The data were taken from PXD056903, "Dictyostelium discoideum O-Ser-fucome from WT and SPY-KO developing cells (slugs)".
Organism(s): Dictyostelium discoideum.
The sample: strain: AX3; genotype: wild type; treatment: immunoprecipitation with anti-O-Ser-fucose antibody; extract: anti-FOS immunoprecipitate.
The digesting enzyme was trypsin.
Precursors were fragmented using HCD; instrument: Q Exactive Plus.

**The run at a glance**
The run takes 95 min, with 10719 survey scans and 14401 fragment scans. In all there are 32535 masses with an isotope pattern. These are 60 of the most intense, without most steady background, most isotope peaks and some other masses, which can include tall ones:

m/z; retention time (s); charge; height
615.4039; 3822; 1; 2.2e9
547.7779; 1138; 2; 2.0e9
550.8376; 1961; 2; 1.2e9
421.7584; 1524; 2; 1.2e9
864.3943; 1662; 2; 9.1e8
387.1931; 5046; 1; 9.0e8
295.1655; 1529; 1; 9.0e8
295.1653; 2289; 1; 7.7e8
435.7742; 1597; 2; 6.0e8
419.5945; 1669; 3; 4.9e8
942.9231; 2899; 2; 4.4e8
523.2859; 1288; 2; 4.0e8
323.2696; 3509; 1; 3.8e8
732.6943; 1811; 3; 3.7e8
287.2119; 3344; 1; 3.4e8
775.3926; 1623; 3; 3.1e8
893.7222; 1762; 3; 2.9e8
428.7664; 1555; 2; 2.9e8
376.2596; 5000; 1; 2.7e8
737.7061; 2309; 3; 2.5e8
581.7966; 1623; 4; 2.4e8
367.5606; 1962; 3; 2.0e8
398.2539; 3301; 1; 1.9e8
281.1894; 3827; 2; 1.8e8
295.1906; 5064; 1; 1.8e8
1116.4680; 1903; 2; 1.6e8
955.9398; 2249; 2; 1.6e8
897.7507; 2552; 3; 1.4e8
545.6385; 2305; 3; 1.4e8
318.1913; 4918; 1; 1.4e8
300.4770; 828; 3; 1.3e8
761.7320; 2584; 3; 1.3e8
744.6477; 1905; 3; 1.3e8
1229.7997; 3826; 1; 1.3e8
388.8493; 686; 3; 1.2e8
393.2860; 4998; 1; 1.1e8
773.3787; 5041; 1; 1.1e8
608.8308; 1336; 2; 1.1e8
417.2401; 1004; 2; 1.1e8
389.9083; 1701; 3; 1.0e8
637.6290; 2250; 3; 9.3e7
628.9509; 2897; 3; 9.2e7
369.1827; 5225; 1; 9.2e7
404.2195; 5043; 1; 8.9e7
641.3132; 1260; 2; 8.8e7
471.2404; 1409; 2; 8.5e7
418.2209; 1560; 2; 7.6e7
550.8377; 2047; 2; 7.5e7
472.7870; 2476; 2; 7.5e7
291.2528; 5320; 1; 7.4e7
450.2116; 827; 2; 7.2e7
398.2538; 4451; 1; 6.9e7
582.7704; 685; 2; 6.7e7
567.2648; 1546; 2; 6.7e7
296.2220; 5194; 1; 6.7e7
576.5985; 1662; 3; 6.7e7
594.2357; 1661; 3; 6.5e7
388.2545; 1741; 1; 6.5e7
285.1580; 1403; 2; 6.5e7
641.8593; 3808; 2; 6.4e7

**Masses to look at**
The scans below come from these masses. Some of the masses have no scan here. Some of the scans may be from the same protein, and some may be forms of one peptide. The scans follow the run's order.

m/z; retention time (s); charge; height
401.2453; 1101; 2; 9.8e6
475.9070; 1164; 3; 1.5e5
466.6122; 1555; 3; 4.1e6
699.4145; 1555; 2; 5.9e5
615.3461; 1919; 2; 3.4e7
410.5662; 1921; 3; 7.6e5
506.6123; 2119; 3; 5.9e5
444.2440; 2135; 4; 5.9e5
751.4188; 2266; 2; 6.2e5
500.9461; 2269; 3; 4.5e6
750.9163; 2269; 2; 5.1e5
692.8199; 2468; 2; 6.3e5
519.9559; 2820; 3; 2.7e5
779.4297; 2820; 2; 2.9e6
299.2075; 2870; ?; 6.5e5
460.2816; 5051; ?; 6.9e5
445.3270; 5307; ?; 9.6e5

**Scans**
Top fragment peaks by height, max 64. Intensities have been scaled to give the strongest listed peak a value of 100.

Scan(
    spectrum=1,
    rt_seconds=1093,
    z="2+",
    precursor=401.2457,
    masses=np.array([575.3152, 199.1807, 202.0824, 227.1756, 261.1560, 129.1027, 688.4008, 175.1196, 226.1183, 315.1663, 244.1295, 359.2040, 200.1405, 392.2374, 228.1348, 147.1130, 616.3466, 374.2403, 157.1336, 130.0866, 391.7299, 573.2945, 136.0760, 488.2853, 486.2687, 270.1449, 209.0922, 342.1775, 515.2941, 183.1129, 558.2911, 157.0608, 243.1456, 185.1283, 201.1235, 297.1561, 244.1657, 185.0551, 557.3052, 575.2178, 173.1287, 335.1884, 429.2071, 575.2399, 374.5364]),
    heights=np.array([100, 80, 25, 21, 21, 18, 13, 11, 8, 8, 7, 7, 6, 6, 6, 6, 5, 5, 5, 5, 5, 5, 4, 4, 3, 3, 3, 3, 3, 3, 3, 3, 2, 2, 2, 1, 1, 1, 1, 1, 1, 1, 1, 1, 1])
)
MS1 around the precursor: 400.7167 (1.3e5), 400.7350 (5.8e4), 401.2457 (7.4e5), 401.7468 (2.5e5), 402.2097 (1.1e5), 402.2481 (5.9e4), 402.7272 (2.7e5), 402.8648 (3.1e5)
Candidates:
1) LISNINK - 98%
Source protein: Transportin (tnpo, Q55CQ7) (or a close relative)
Interpreted peaks: 575.3152 y5 | 199.1807 a2 | 202.0824 int(SN) | 227.1756 b2 | 261.1560 y2 | 129.1027 y1-H2O | 688.4008 y6 | 315.1663 int(ISN) | 244.1295 y2-NH3 | 200.1405 int(NI-CO) | 392.2374 precursor-H2O 2+ | 228.1348 int(NI) | 147.1130 y1 | 374.2403 y3 | 130.0866 y1-NH3 | 488.2853 y4 | 342.1775 int(NIN) | 183.1129 int(IS-H2O) | 558.2911 y5-NH3 | 243.1456 y2-H2O | 201.1235 int(IS) | 297.1561 int(ISN-H2O) | 557.3052 y5-H2O | 173.1287 int(IS-CO) | 429.2071 int(SNIN)

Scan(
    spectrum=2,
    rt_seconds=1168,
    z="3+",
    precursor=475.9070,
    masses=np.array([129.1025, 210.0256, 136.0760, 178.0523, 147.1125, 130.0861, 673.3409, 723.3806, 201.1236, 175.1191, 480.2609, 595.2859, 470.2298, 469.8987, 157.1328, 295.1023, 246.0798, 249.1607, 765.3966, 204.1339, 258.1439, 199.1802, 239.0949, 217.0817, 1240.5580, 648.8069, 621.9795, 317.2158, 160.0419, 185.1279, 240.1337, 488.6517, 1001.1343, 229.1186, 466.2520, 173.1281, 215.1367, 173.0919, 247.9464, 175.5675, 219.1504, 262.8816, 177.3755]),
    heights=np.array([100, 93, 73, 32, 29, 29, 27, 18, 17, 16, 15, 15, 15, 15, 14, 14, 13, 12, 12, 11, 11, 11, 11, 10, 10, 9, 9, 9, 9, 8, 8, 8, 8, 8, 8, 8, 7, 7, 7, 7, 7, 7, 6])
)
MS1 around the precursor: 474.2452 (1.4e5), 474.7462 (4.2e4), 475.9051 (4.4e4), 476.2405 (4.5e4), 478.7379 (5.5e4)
Candidates:
1) KTDDIEKDSAFR selected as M+1 - 90%
Source protein: Transportin (tnpo, Q55CQ7)
Interpreted peaks: 723.3806 y6 | 175.1191 y1 | 480.2609 y4 | 595.2859 y5 | 470.2298 precursor-NH3 3+ iso1 | 469.8987 precursor-NH3 3+ | 648.8069 y11 2+ | 173.0919 b3 2+

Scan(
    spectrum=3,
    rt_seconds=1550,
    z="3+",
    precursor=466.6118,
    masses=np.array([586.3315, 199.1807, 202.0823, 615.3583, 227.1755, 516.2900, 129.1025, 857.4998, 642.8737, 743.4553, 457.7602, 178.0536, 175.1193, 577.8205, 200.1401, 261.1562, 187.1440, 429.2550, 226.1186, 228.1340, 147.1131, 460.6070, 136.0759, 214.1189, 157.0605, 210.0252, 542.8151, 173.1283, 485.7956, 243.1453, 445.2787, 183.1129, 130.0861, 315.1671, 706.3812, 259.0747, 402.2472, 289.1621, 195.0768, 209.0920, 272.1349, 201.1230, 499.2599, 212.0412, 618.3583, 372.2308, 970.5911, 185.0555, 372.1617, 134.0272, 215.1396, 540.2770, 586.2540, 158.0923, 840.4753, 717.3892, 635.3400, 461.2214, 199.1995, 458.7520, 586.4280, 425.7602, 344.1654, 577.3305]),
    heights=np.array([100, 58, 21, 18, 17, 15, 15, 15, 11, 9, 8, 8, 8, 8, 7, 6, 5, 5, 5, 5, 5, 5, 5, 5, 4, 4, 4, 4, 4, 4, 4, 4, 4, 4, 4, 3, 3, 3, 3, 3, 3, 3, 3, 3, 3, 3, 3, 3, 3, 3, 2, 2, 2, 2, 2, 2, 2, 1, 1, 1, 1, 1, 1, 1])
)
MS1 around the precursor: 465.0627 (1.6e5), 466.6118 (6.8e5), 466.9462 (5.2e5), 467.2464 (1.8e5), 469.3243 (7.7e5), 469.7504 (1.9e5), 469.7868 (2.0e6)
Compared with scan 1, the neutral mass is about 596.34 Da heavier. The peaks in common include that scan's b2. Moved by the same mass: scan 1's y1 to 743.4553 (y6 here), y2 to 857.4998 (y7 here).
Candidates:
1) LISNINKVNLNR - 99%
Source protein: Transportin (tnpo, Q55CQ7)
Interpreted peaks: 586.3315 y10 2+ | 199.1807 a2 | 202.0823 int(SN) | 615.3583 y5 | 227.1755 b2 | 516.2900 y4 | 857.4998 y7 | 642.8737 y11 2+ | 743.4553 y6 | 175.1193 y1 | 577.8205 y10-NH3 2+ | 200.1401 int(NI-CO) | 429.2550 y7 2+ | 228.1340 int(NI) | 460.6070 precursor-H2O 3+ | 214.1189 int(VN) | 542.8151 y9 2+ | 173.1283 int(IS-CO) | 485.7956 y8 2+ | 243.1453 int(NK) | 183.1129 int(IS-H2O) | 315.1671 int(ISN) | 402.2472 y3 | 289.1621 y2 | 272.1349 y2-NH3 | 201.1230 int(IS) | 499.2599 y4-NH3 | 372.2308 y6 2+ | 158.0923 y1-NH3 | 840.4753 y7-NH3 | 577.3305 y10-H2O 2+

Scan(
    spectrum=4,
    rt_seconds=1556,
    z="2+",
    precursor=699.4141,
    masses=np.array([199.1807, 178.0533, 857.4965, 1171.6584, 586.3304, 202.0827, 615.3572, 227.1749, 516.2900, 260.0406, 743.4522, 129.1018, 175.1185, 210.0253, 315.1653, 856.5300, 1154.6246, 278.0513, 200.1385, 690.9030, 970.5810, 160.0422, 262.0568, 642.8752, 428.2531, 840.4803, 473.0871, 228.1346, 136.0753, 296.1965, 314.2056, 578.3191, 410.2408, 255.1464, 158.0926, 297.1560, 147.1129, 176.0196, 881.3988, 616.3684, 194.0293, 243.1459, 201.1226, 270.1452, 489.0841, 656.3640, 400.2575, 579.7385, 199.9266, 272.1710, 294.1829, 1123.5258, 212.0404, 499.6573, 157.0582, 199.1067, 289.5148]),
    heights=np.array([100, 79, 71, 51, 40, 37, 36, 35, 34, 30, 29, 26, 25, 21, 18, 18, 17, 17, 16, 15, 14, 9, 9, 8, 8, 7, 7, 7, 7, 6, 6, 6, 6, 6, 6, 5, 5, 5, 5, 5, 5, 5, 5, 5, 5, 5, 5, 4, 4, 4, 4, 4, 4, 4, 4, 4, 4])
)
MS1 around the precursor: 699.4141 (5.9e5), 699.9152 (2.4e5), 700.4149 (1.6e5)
The same neutral mass as scan 3, in a different charge state and at about the same time. The peaks in common include that scan's b2, y1, y4, y5, y6, y7, y10 2+ and y11 2+.
Candidates:
1) LISNINKVNLNR - 99%
Source protein: Transportin (tnpo, Q55CQ7)
Interpreted peaks: 199.1807 a2 | 857.4965 y7 | 1171.6584 y10 | 586.3304 y10 2+ | 202.0827 int(SN) | 615.3572 y5 | 227.1749 b2 | 516.2900 y4 | 743.4522 y6 | 175.1185 y1 | 315.1653 int(ISN) | 1154.6246 y10-NH3 | 200.1385 int(NI-CO) | 690.9030 precursor-NH3 2+ | 970.5810 y8 | 642.8752 y11 2+ | 428.2531 b4 | 840.4803 y7-NH3 | 228.1346 int(NI) | 296.1965 b3-H2O | 314.2056 b3 | 410.2408 b4-H2O | 158.0926 y1-NH3 | 297.1560 int(ISN-H2O) | 243.1459 int(NK) | 201.1226 int(IS) | 400.2575 a4

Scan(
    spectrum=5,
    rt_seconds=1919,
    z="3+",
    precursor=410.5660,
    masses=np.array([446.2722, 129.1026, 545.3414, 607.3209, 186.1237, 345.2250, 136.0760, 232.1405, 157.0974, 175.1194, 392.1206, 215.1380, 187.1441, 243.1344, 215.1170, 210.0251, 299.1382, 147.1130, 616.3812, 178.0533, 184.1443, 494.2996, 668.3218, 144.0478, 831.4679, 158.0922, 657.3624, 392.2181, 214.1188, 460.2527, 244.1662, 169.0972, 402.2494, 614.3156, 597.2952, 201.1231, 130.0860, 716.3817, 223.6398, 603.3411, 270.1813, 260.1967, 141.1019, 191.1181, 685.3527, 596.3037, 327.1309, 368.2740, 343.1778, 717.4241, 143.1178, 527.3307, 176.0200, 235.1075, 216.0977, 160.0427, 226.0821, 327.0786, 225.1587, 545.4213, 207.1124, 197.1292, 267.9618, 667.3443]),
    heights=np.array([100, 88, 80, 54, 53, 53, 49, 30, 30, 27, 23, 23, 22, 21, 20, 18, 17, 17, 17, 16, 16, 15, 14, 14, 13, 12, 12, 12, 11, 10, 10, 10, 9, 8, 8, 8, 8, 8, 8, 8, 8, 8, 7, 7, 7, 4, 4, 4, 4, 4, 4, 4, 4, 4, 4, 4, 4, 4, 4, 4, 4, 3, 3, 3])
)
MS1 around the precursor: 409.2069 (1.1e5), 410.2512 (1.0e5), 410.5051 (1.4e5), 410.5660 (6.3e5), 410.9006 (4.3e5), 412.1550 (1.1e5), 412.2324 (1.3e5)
Candidates:
1) GVLENTAVTIGR - 99%
Source protein: Transportin (tnpo, Q55CQ7)
Interpreted peaks: 446.2722 y4 | 129.1026 a2 | 545.3414 y5 | 345.2250 y3 | 232.1405 y2 | 157.0974 b2 | 175.1194 y1 | 215.1380 int(TI) | 187.1441 int(TI-CO) | 243.1344 int(LE) | 215.1170 y2-NH3 | 616.3812 y6 | 668.3218 b7-NH3 | 831.4679 y8 | 158.0922 y1-NH3 | 657.3624 a7 | 614.3156 b6 | 201.1231 int(VT) | 223.6398 y4 2+ | 270.1813 b3 | 685.3527 b7 | 596.3037 b6-H2O | 717.4241 y7 | 527.3307 y5-H2O | 216.0977 int(NT) | 197.1292 int(TI-H2O) | 667.3443 b7-H2O

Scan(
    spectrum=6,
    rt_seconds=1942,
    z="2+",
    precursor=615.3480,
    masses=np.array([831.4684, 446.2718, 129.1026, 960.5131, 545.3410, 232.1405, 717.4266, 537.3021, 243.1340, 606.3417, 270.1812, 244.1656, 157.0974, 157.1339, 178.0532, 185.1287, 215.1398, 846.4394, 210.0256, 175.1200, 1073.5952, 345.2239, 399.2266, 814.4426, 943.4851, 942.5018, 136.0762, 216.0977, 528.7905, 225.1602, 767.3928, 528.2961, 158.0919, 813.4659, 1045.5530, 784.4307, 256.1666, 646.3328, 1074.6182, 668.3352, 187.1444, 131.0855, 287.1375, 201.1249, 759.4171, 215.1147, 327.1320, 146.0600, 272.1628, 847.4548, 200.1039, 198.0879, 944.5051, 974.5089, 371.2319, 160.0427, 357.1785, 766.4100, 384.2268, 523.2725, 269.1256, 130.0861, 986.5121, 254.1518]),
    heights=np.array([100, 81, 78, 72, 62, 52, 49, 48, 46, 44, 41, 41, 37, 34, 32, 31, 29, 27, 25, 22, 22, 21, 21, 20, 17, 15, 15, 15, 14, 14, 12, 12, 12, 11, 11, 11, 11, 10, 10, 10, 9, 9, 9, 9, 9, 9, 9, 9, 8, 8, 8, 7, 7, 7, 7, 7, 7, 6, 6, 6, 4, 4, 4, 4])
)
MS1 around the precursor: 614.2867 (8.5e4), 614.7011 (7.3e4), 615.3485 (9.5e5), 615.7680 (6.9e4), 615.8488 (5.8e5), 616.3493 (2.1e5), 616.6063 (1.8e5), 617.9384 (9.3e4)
The same neutral mass as scan 5, at another charge and at about the same time. The peaks in common include scan 5's b3, y1, y2, y3, y4, y5, y7 and y8.
Candidates:
1) GVLENTAVTIGR - 99%
Source protein: Transportin (tnpo, Q55CQ7)
Interpreted peaks: 831.4684 y8 | 446.2718 y4 | 129.1026 a2 | 960.5131 y9 | 545.3410 y5 | 232.1405 y2 | 717.4266 y7 | 537.3021 y10 2+ | 243.1340 int(LE) | 606.3417 precursor-H2O 2+ | 270.1812 b3 | 157.0974 b2 | 215.1398 int(TI) | 175.1200 y1 | 1073.5952 y10 | 345.2239 y3 | 399.2266 b4 | 814.4426 y8-NH3 | 943.4851 y9-NH3 | 942.5018 y9-H2O | 216.0977 int(NT) | 528.7905 y10-NH3 2+ | 767.3928 b8-NH3 | 528.2961 y10-H2O 2+ | 158.0919 y1-NH3 | 813.4659 y8-H2O | 187.1444 int(TI-CO) | 287.1375 int(NTA) | 201.1249 int(VT) | 215.1147 y2-NH3 | 272.1628 int(TAV) | 198.0879 int(NT-H2O) | 371.2319 a4 | 357.1785 int(LEN) | 766.4100 b8-H2O | 269.1256 int(NTA-H2O) | 254.1518 int(TAV-H2O)

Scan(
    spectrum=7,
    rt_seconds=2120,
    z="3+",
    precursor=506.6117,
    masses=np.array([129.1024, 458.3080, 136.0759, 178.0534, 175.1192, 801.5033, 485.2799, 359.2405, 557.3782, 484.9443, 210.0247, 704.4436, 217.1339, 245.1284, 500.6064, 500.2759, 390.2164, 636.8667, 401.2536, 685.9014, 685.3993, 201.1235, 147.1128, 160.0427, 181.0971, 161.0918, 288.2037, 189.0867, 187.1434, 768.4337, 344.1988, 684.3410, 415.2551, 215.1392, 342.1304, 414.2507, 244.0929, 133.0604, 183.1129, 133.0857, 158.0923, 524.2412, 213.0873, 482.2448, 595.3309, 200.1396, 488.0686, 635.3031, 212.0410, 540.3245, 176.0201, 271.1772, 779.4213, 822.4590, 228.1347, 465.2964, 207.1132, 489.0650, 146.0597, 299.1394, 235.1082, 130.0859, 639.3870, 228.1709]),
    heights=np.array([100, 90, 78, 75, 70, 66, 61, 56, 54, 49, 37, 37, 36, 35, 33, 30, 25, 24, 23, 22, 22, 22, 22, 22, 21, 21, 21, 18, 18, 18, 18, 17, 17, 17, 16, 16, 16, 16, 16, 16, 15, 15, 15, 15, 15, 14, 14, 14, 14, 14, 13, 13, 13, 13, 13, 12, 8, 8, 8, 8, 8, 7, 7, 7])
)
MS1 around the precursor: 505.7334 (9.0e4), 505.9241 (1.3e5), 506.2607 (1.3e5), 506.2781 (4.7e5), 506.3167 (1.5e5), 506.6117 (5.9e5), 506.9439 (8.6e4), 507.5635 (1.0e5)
Candidates:
1) M[Oxidation]PDEVKPFVVAIR selected as M+1 - 99%
Source protein: Transportin (tnpo, Q55CQ7)
Interpreted peaks: 458.3080 y4 | 175.1192 y1 | 801.5033 y7 | 485.2799 precursor-CH4SO 3+ iso1 | 359.2405 y3 | 557.3782 y5 | 484.9443 precursor-CH4SO 3+ | 704.4436 y6 | 500.6064 precursor-NH3 3+ | 500.2759 precursor-H2O 3+ | 636.8667 y11 2+ | 401.2536 y7 2+ | 685.9014 y12 2+ iso1 | 685.3993 y12 2+ | 181.0971 b2-CH4SO | 288.2037 y2 | 344.1988 int(PFV) | 342.1304 int(PDE) | 158.0923 y1-NH3 | 271.1772 y2-NH3 | 465.2964 y8 2+

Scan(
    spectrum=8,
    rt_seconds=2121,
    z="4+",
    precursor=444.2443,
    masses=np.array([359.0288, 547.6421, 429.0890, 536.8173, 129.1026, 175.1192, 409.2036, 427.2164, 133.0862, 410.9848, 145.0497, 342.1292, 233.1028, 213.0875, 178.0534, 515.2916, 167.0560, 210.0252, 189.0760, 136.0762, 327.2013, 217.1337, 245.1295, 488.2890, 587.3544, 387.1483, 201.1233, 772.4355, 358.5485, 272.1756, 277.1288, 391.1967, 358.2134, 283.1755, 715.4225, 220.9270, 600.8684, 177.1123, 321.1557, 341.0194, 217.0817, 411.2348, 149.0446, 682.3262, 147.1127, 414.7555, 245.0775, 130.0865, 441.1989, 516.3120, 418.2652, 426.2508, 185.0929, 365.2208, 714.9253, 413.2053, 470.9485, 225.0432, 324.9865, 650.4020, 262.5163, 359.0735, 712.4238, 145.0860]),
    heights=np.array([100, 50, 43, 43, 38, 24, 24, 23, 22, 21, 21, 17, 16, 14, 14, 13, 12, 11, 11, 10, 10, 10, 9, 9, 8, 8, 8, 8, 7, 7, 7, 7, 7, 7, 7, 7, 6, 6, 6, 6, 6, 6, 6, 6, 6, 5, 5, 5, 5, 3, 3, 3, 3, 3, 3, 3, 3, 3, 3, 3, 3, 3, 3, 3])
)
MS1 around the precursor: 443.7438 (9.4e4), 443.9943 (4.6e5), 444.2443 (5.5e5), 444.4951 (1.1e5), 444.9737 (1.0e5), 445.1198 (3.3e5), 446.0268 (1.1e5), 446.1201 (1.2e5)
Candidates:
1) MPDEVKPFVVAIRDR selected as M+2 - 99%
Source protein: Transportin (tnpo, Q55CQ7)
Interpreted peaks: 547.6421 y14 3+ | 536.8173 y9 2+ | 175.1192 y1 | 410.9848 y14 4+ | 342.1292 int(PDE) | 515.2916 y13 3+ | 488.2890 y8 2+ | 772.4355 y13 2+ | 358.5485 y9 3+ iso1 | 358.2134 y9 3+ | 715.4225 y12 2+ iso1 | 600.8684 y10 2+ | 411.2348 y14 4+ iso1 | 682.3262 b6-H2O | 414.7555 y7 2+ | 441.1989 int(PDEV) | 365.2208 y6 2+ | 714.9253 y12 2+ | 650.4020 y11 2+

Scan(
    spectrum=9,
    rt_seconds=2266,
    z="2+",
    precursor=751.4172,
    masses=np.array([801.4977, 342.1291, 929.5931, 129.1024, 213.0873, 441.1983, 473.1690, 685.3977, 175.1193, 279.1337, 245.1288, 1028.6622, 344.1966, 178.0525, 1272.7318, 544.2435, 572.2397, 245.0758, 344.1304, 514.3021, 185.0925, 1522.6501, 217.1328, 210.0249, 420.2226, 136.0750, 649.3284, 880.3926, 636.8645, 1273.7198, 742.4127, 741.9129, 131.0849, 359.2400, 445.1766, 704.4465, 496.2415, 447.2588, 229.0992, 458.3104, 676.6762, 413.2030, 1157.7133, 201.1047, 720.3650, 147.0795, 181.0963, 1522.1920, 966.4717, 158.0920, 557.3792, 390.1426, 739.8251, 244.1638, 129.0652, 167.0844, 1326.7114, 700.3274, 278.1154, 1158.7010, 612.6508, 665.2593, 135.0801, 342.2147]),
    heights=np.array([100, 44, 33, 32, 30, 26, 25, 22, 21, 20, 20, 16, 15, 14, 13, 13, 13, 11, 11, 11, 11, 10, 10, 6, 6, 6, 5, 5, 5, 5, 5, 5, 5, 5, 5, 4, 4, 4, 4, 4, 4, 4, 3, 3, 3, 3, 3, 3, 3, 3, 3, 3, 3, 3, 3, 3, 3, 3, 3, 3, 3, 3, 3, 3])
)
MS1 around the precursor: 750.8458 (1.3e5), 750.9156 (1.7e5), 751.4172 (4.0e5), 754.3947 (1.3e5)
Candidates:
1) MPDEVKPFVVAIR selected as M+1 - 99%
Source protein: Transportin (tnpo, Q55CQ7)
Interpreted peaks: 801.4977 y7 | 342.1291 int(PDE) | 929.5931 y8 | 213.0873 int(PD) | 441.1983 int(PDEV) | 473.1690 b4 | 685.3977 y12 2+ | 175.1193 y1 | 245.1288 int(PF) | 1028.6622 y9 | 344.1966 int(PFV) | 1272.7318 y11 | 544.2435 a5 | 572.2397 b5 | 245.0758 int(DE) | 344.1304 b3 | 514.3021 int(PFVVA) | 185.0925 int(PD-CO) | 217.1328 int(PF-CO) | 636.8645 y11 2+ | 742.4127 precursor-NH3 2+ | 741.9129 precursor-H2O 2+ | 359.2400 y3 | 445.1766 a4 | 704.4465 y6 | 229.0992 b2 | 458.3104 y4 | 1157.7133 y10 | 201.1047 a2 | 158.0920 y1-NH3 | 557.3792 y5 | 1326.7114 b12 | 700.3274 b6 | 342.2147 y3-NH3

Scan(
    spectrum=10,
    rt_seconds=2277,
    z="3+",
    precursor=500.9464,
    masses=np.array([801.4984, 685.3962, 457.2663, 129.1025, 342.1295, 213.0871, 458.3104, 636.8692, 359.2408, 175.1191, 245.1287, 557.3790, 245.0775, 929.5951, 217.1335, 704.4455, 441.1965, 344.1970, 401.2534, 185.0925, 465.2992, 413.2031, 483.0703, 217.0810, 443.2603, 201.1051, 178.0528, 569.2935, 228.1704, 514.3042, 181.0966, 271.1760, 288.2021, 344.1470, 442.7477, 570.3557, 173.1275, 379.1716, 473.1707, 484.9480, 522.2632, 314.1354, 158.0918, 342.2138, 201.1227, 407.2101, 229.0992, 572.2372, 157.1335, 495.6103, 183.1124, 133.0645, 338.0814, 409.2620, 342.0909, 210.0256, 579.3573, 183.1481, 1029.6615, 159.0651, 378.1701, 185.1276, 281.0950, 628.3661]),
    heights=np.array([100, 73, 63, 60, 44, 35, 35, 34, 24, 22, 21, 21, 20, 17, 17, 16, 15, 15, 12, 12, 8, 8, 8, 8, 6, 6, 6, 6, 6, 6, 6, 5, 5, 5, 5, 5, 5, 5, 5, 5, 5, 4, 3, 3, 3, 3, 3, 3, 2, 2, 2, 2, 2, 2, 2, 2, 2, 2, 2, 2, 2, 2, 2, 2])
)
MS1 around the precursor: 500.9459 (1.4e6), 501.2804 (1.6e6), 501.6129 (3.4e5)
Candidates:
1) MPDEVKPFVVAIR - 99%
Source protein: Transportin (tnpo, Q55CQ7)
Interpreted peaks: 801.4984 y7 | 685.3962 y12 2+ | 457.2663 y12 3+ | 342.1295 int(PDE) | 213.0871 int(PD) | 458.3104 y4 | 636.8692 y11 2+ | 359.2408 y3 | 175.1191 y1 | 245.1287 int(PF) | 557.3790 y5 | 245.0775 int(DE) | 929.5951 y8 | 217.1335 int(PF-CO) | 704.4455 y6 | 441.1965 int(PDEV) | 344.1970 int(PFV) | 401.2534 y7 2+ | 185.0925 int(PD-CO) | 465.2992 y8 2+ | 217.0810 int(DE-CO) | 201.1051 a2 | 569.2935 int(PDEVK) | 228.1704 int(VK) | 514.3042 int(PFVVA) | 271.1760 y2-NH3 | 288.2021 y2 | 344.1470 int(DEV) | 570.3557 y10-H2O 2+ | 473.1707 b4 | 522.2632 b9 2+ | 158.0918 y1-NH3 | 342.2138 y3-NH3 | 229.0992 b2 | 572.2372 b5 | 157.1335 int(AI-CO) | 579.3573 y10 2+ | 185.1276 int(AI)

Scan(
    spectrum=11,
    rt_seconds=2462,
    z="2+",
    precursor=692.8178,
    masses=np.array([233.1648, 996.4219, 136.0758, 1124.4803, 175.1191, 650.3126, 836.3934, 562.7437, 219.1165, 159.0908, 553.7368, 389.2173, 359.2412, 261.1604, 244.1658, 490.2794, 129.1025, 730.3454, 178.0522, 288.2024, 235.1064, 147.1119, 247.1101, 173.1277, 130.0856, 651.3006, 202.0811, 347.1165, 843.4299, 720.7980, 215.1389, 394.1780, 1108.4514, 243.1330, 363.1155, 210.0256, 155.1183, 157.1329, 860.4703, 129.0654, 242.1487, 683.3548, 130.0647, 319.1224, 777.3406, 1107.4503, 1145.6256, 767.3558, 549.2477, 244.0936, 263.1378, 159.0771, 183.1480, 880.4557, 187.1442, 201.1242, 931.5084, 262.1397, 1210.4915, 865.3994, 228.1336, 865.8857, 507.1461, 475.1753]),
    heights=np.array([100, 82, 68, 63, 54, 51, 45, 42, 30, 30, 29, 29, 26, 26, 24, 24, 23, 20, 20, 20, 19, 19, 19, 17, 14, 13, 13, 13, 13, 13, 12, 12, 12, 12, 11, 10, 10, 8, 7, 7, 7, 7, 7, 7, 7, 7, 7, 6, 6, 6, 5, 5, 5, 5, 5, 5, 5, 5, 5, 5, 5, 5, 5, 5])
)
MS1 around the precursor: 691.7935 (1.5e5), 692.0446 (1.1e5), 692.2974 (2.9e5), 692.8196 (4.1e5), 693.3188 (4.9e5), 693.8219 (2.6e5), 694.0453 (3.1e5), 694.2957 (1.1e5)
Candidates:
1) FIQC[Carbamidomethyl]WC[Carbamidomethyl]MAIR - 99%
Source protein: Transportin (tnpo, Q55CQ7)
Interpreted peaks: 233.1648 a2 | 996.4219 y7 | 1124.4803 y8 | 175.1191 y1 | 650.3126 y5 | 836.3934 y6 | 562.7437 y8 2+ | 159.0908 W immonium | 389.2173 b3 | 359.2412 y3 | 261.1604 b2 | 490.2794 y4 | 288.2024 y2 | 347.1165 int(C[Carbamidomethyl]W) | 363.1155 int(C[Carbamidomethyl]MA) | 242.1487 int(IQ) | 319.1224 int(C[Carbamidomethyl]W-CO) | 1107.4503 y8-NH3 | 549.2477 b4 | 507.1461 int(C[Carbamidomethyl]WC[Carbamidomethyl]) | 475.1753 int(QC[Carbamidomethyl]W)

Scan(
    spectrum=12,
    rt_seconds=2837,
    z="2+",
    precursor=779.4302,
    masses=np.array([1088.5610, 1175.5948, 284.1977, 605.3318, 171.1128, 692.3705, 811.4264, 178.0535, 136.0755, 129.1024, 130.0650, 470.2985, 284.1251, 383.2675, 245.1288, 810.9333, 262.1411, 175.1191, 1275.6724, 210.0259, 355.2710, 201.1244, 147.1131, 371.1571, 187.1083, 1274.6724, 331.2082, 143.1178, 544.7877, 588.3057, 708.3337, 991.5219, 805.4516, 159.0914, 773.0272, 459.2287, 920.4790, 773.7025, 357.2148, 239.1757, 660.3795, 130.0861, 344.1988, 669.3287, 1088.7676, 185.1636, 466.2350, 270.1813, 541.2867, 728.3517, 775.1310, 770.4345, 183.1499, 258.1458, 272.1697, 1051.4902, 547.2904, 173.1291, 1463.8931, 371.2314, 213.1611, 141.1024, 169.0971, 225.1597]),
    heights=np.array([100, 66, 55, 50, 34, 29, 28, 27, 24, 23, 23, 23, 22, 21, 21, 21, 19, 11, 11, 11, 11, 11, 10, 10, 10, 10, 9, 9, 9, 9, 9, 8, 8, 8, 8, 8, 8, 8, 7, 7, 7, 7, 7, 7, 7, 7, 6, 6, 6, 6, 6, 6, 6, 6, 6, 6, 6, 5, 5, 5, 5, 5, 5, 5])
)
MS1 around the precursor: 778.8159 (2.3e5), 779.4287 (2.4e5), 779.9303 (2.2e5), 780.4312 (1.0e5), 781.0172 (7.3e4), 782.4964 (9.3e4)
Candidates:
1) LGIVSPADISPFVDK - 99%
Source protein: Transportin (tnpo, Q55CQ7)
Interpreted peaks: 1088.5610 y10 | 1175.5948 y11 | 284.1977 b3 | 605.3318 y5 | 171.1128 b2 | 692.3705 y6 | 129.1024 y1-H2O | 470.2985 b5 | 284.1251 int(PAD) | 383.2675 b4 | 245.1288 int(PF) | 262.1411 y2 | 1275.6724 y12 iso1 | 355.2710 a4 | 201.1244 int(IS) | 147.1131 y1 | 371.1571 int(SPAD) | 187.1083 int(VS) | 1274.6724 y12 | 143.1178 a2 | 544.7877 y10 2+ | 588.3057 y11 2+ | 991.5219 y9 | 805.4516 y7 | 459.2287 int(PFVD) | 920.4790 y8 | 357.2148 int(GIVS) | 130.0861 y1-NH3 | 344.1988 int(PFV) | 270.1813 int(GIV) | 770.4345 precursor-H2O 2+ | 173.1291 int(IS-CO) | 213.1611 int(IV) | 141.1024 int(PA-CO) | 169.0971 int(PA)

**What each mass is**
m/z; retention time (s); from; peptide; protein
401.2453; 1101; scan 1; LISNINK; tnpo (or a close relative)
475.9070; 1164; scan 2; KTDDIEKDSAFR selected as M+1; tnpo
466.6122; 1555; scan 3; LISNINKVNLNR; tnpo
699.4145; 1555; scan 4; LISNINKVNLNR; tnpo
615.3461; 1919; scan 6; GVLENTAVTIGR; tnpo
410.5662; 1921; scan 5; GVLENTAVTIGR; tnpo
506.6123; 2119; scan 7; M[Oxidation]PDEVKPFVVAIR selected as M+1; tnpo
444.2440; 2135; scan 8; MPDEVKPFVVAIRDR selected as M+2; tnpo
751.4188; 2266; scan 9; MPDEVKPFVVAIR selected as M+1; tnpo
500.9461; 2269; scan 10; MPDEVKPFVVAIR; tnpo
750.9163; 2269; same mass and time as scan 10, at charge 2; MPDEVKPFVVAIR; tnpo
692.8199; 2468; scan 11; FIQC[Carbamidomethyl]WC[Carbamidomethyl]MAIR; tnpo
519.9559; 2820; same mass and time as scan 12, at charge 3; LGIVSPADISPFVDK; tnpo
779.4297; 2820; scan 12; LGIVSPADISPFVDK; tnpo
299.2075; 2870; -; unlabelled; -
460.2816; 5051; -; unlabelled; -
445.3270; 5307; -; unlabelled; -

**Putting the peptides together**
- Scans 1, 2, 3, 4, 5, 6, 7, 8, 9, 10, 11 and 12: 8 peptides of Transportin (tnpo, Q55CQ7). These scans cover residues 775-838 and 840-851 of its 931 residues. 1 of the peptides could also come from a close relative.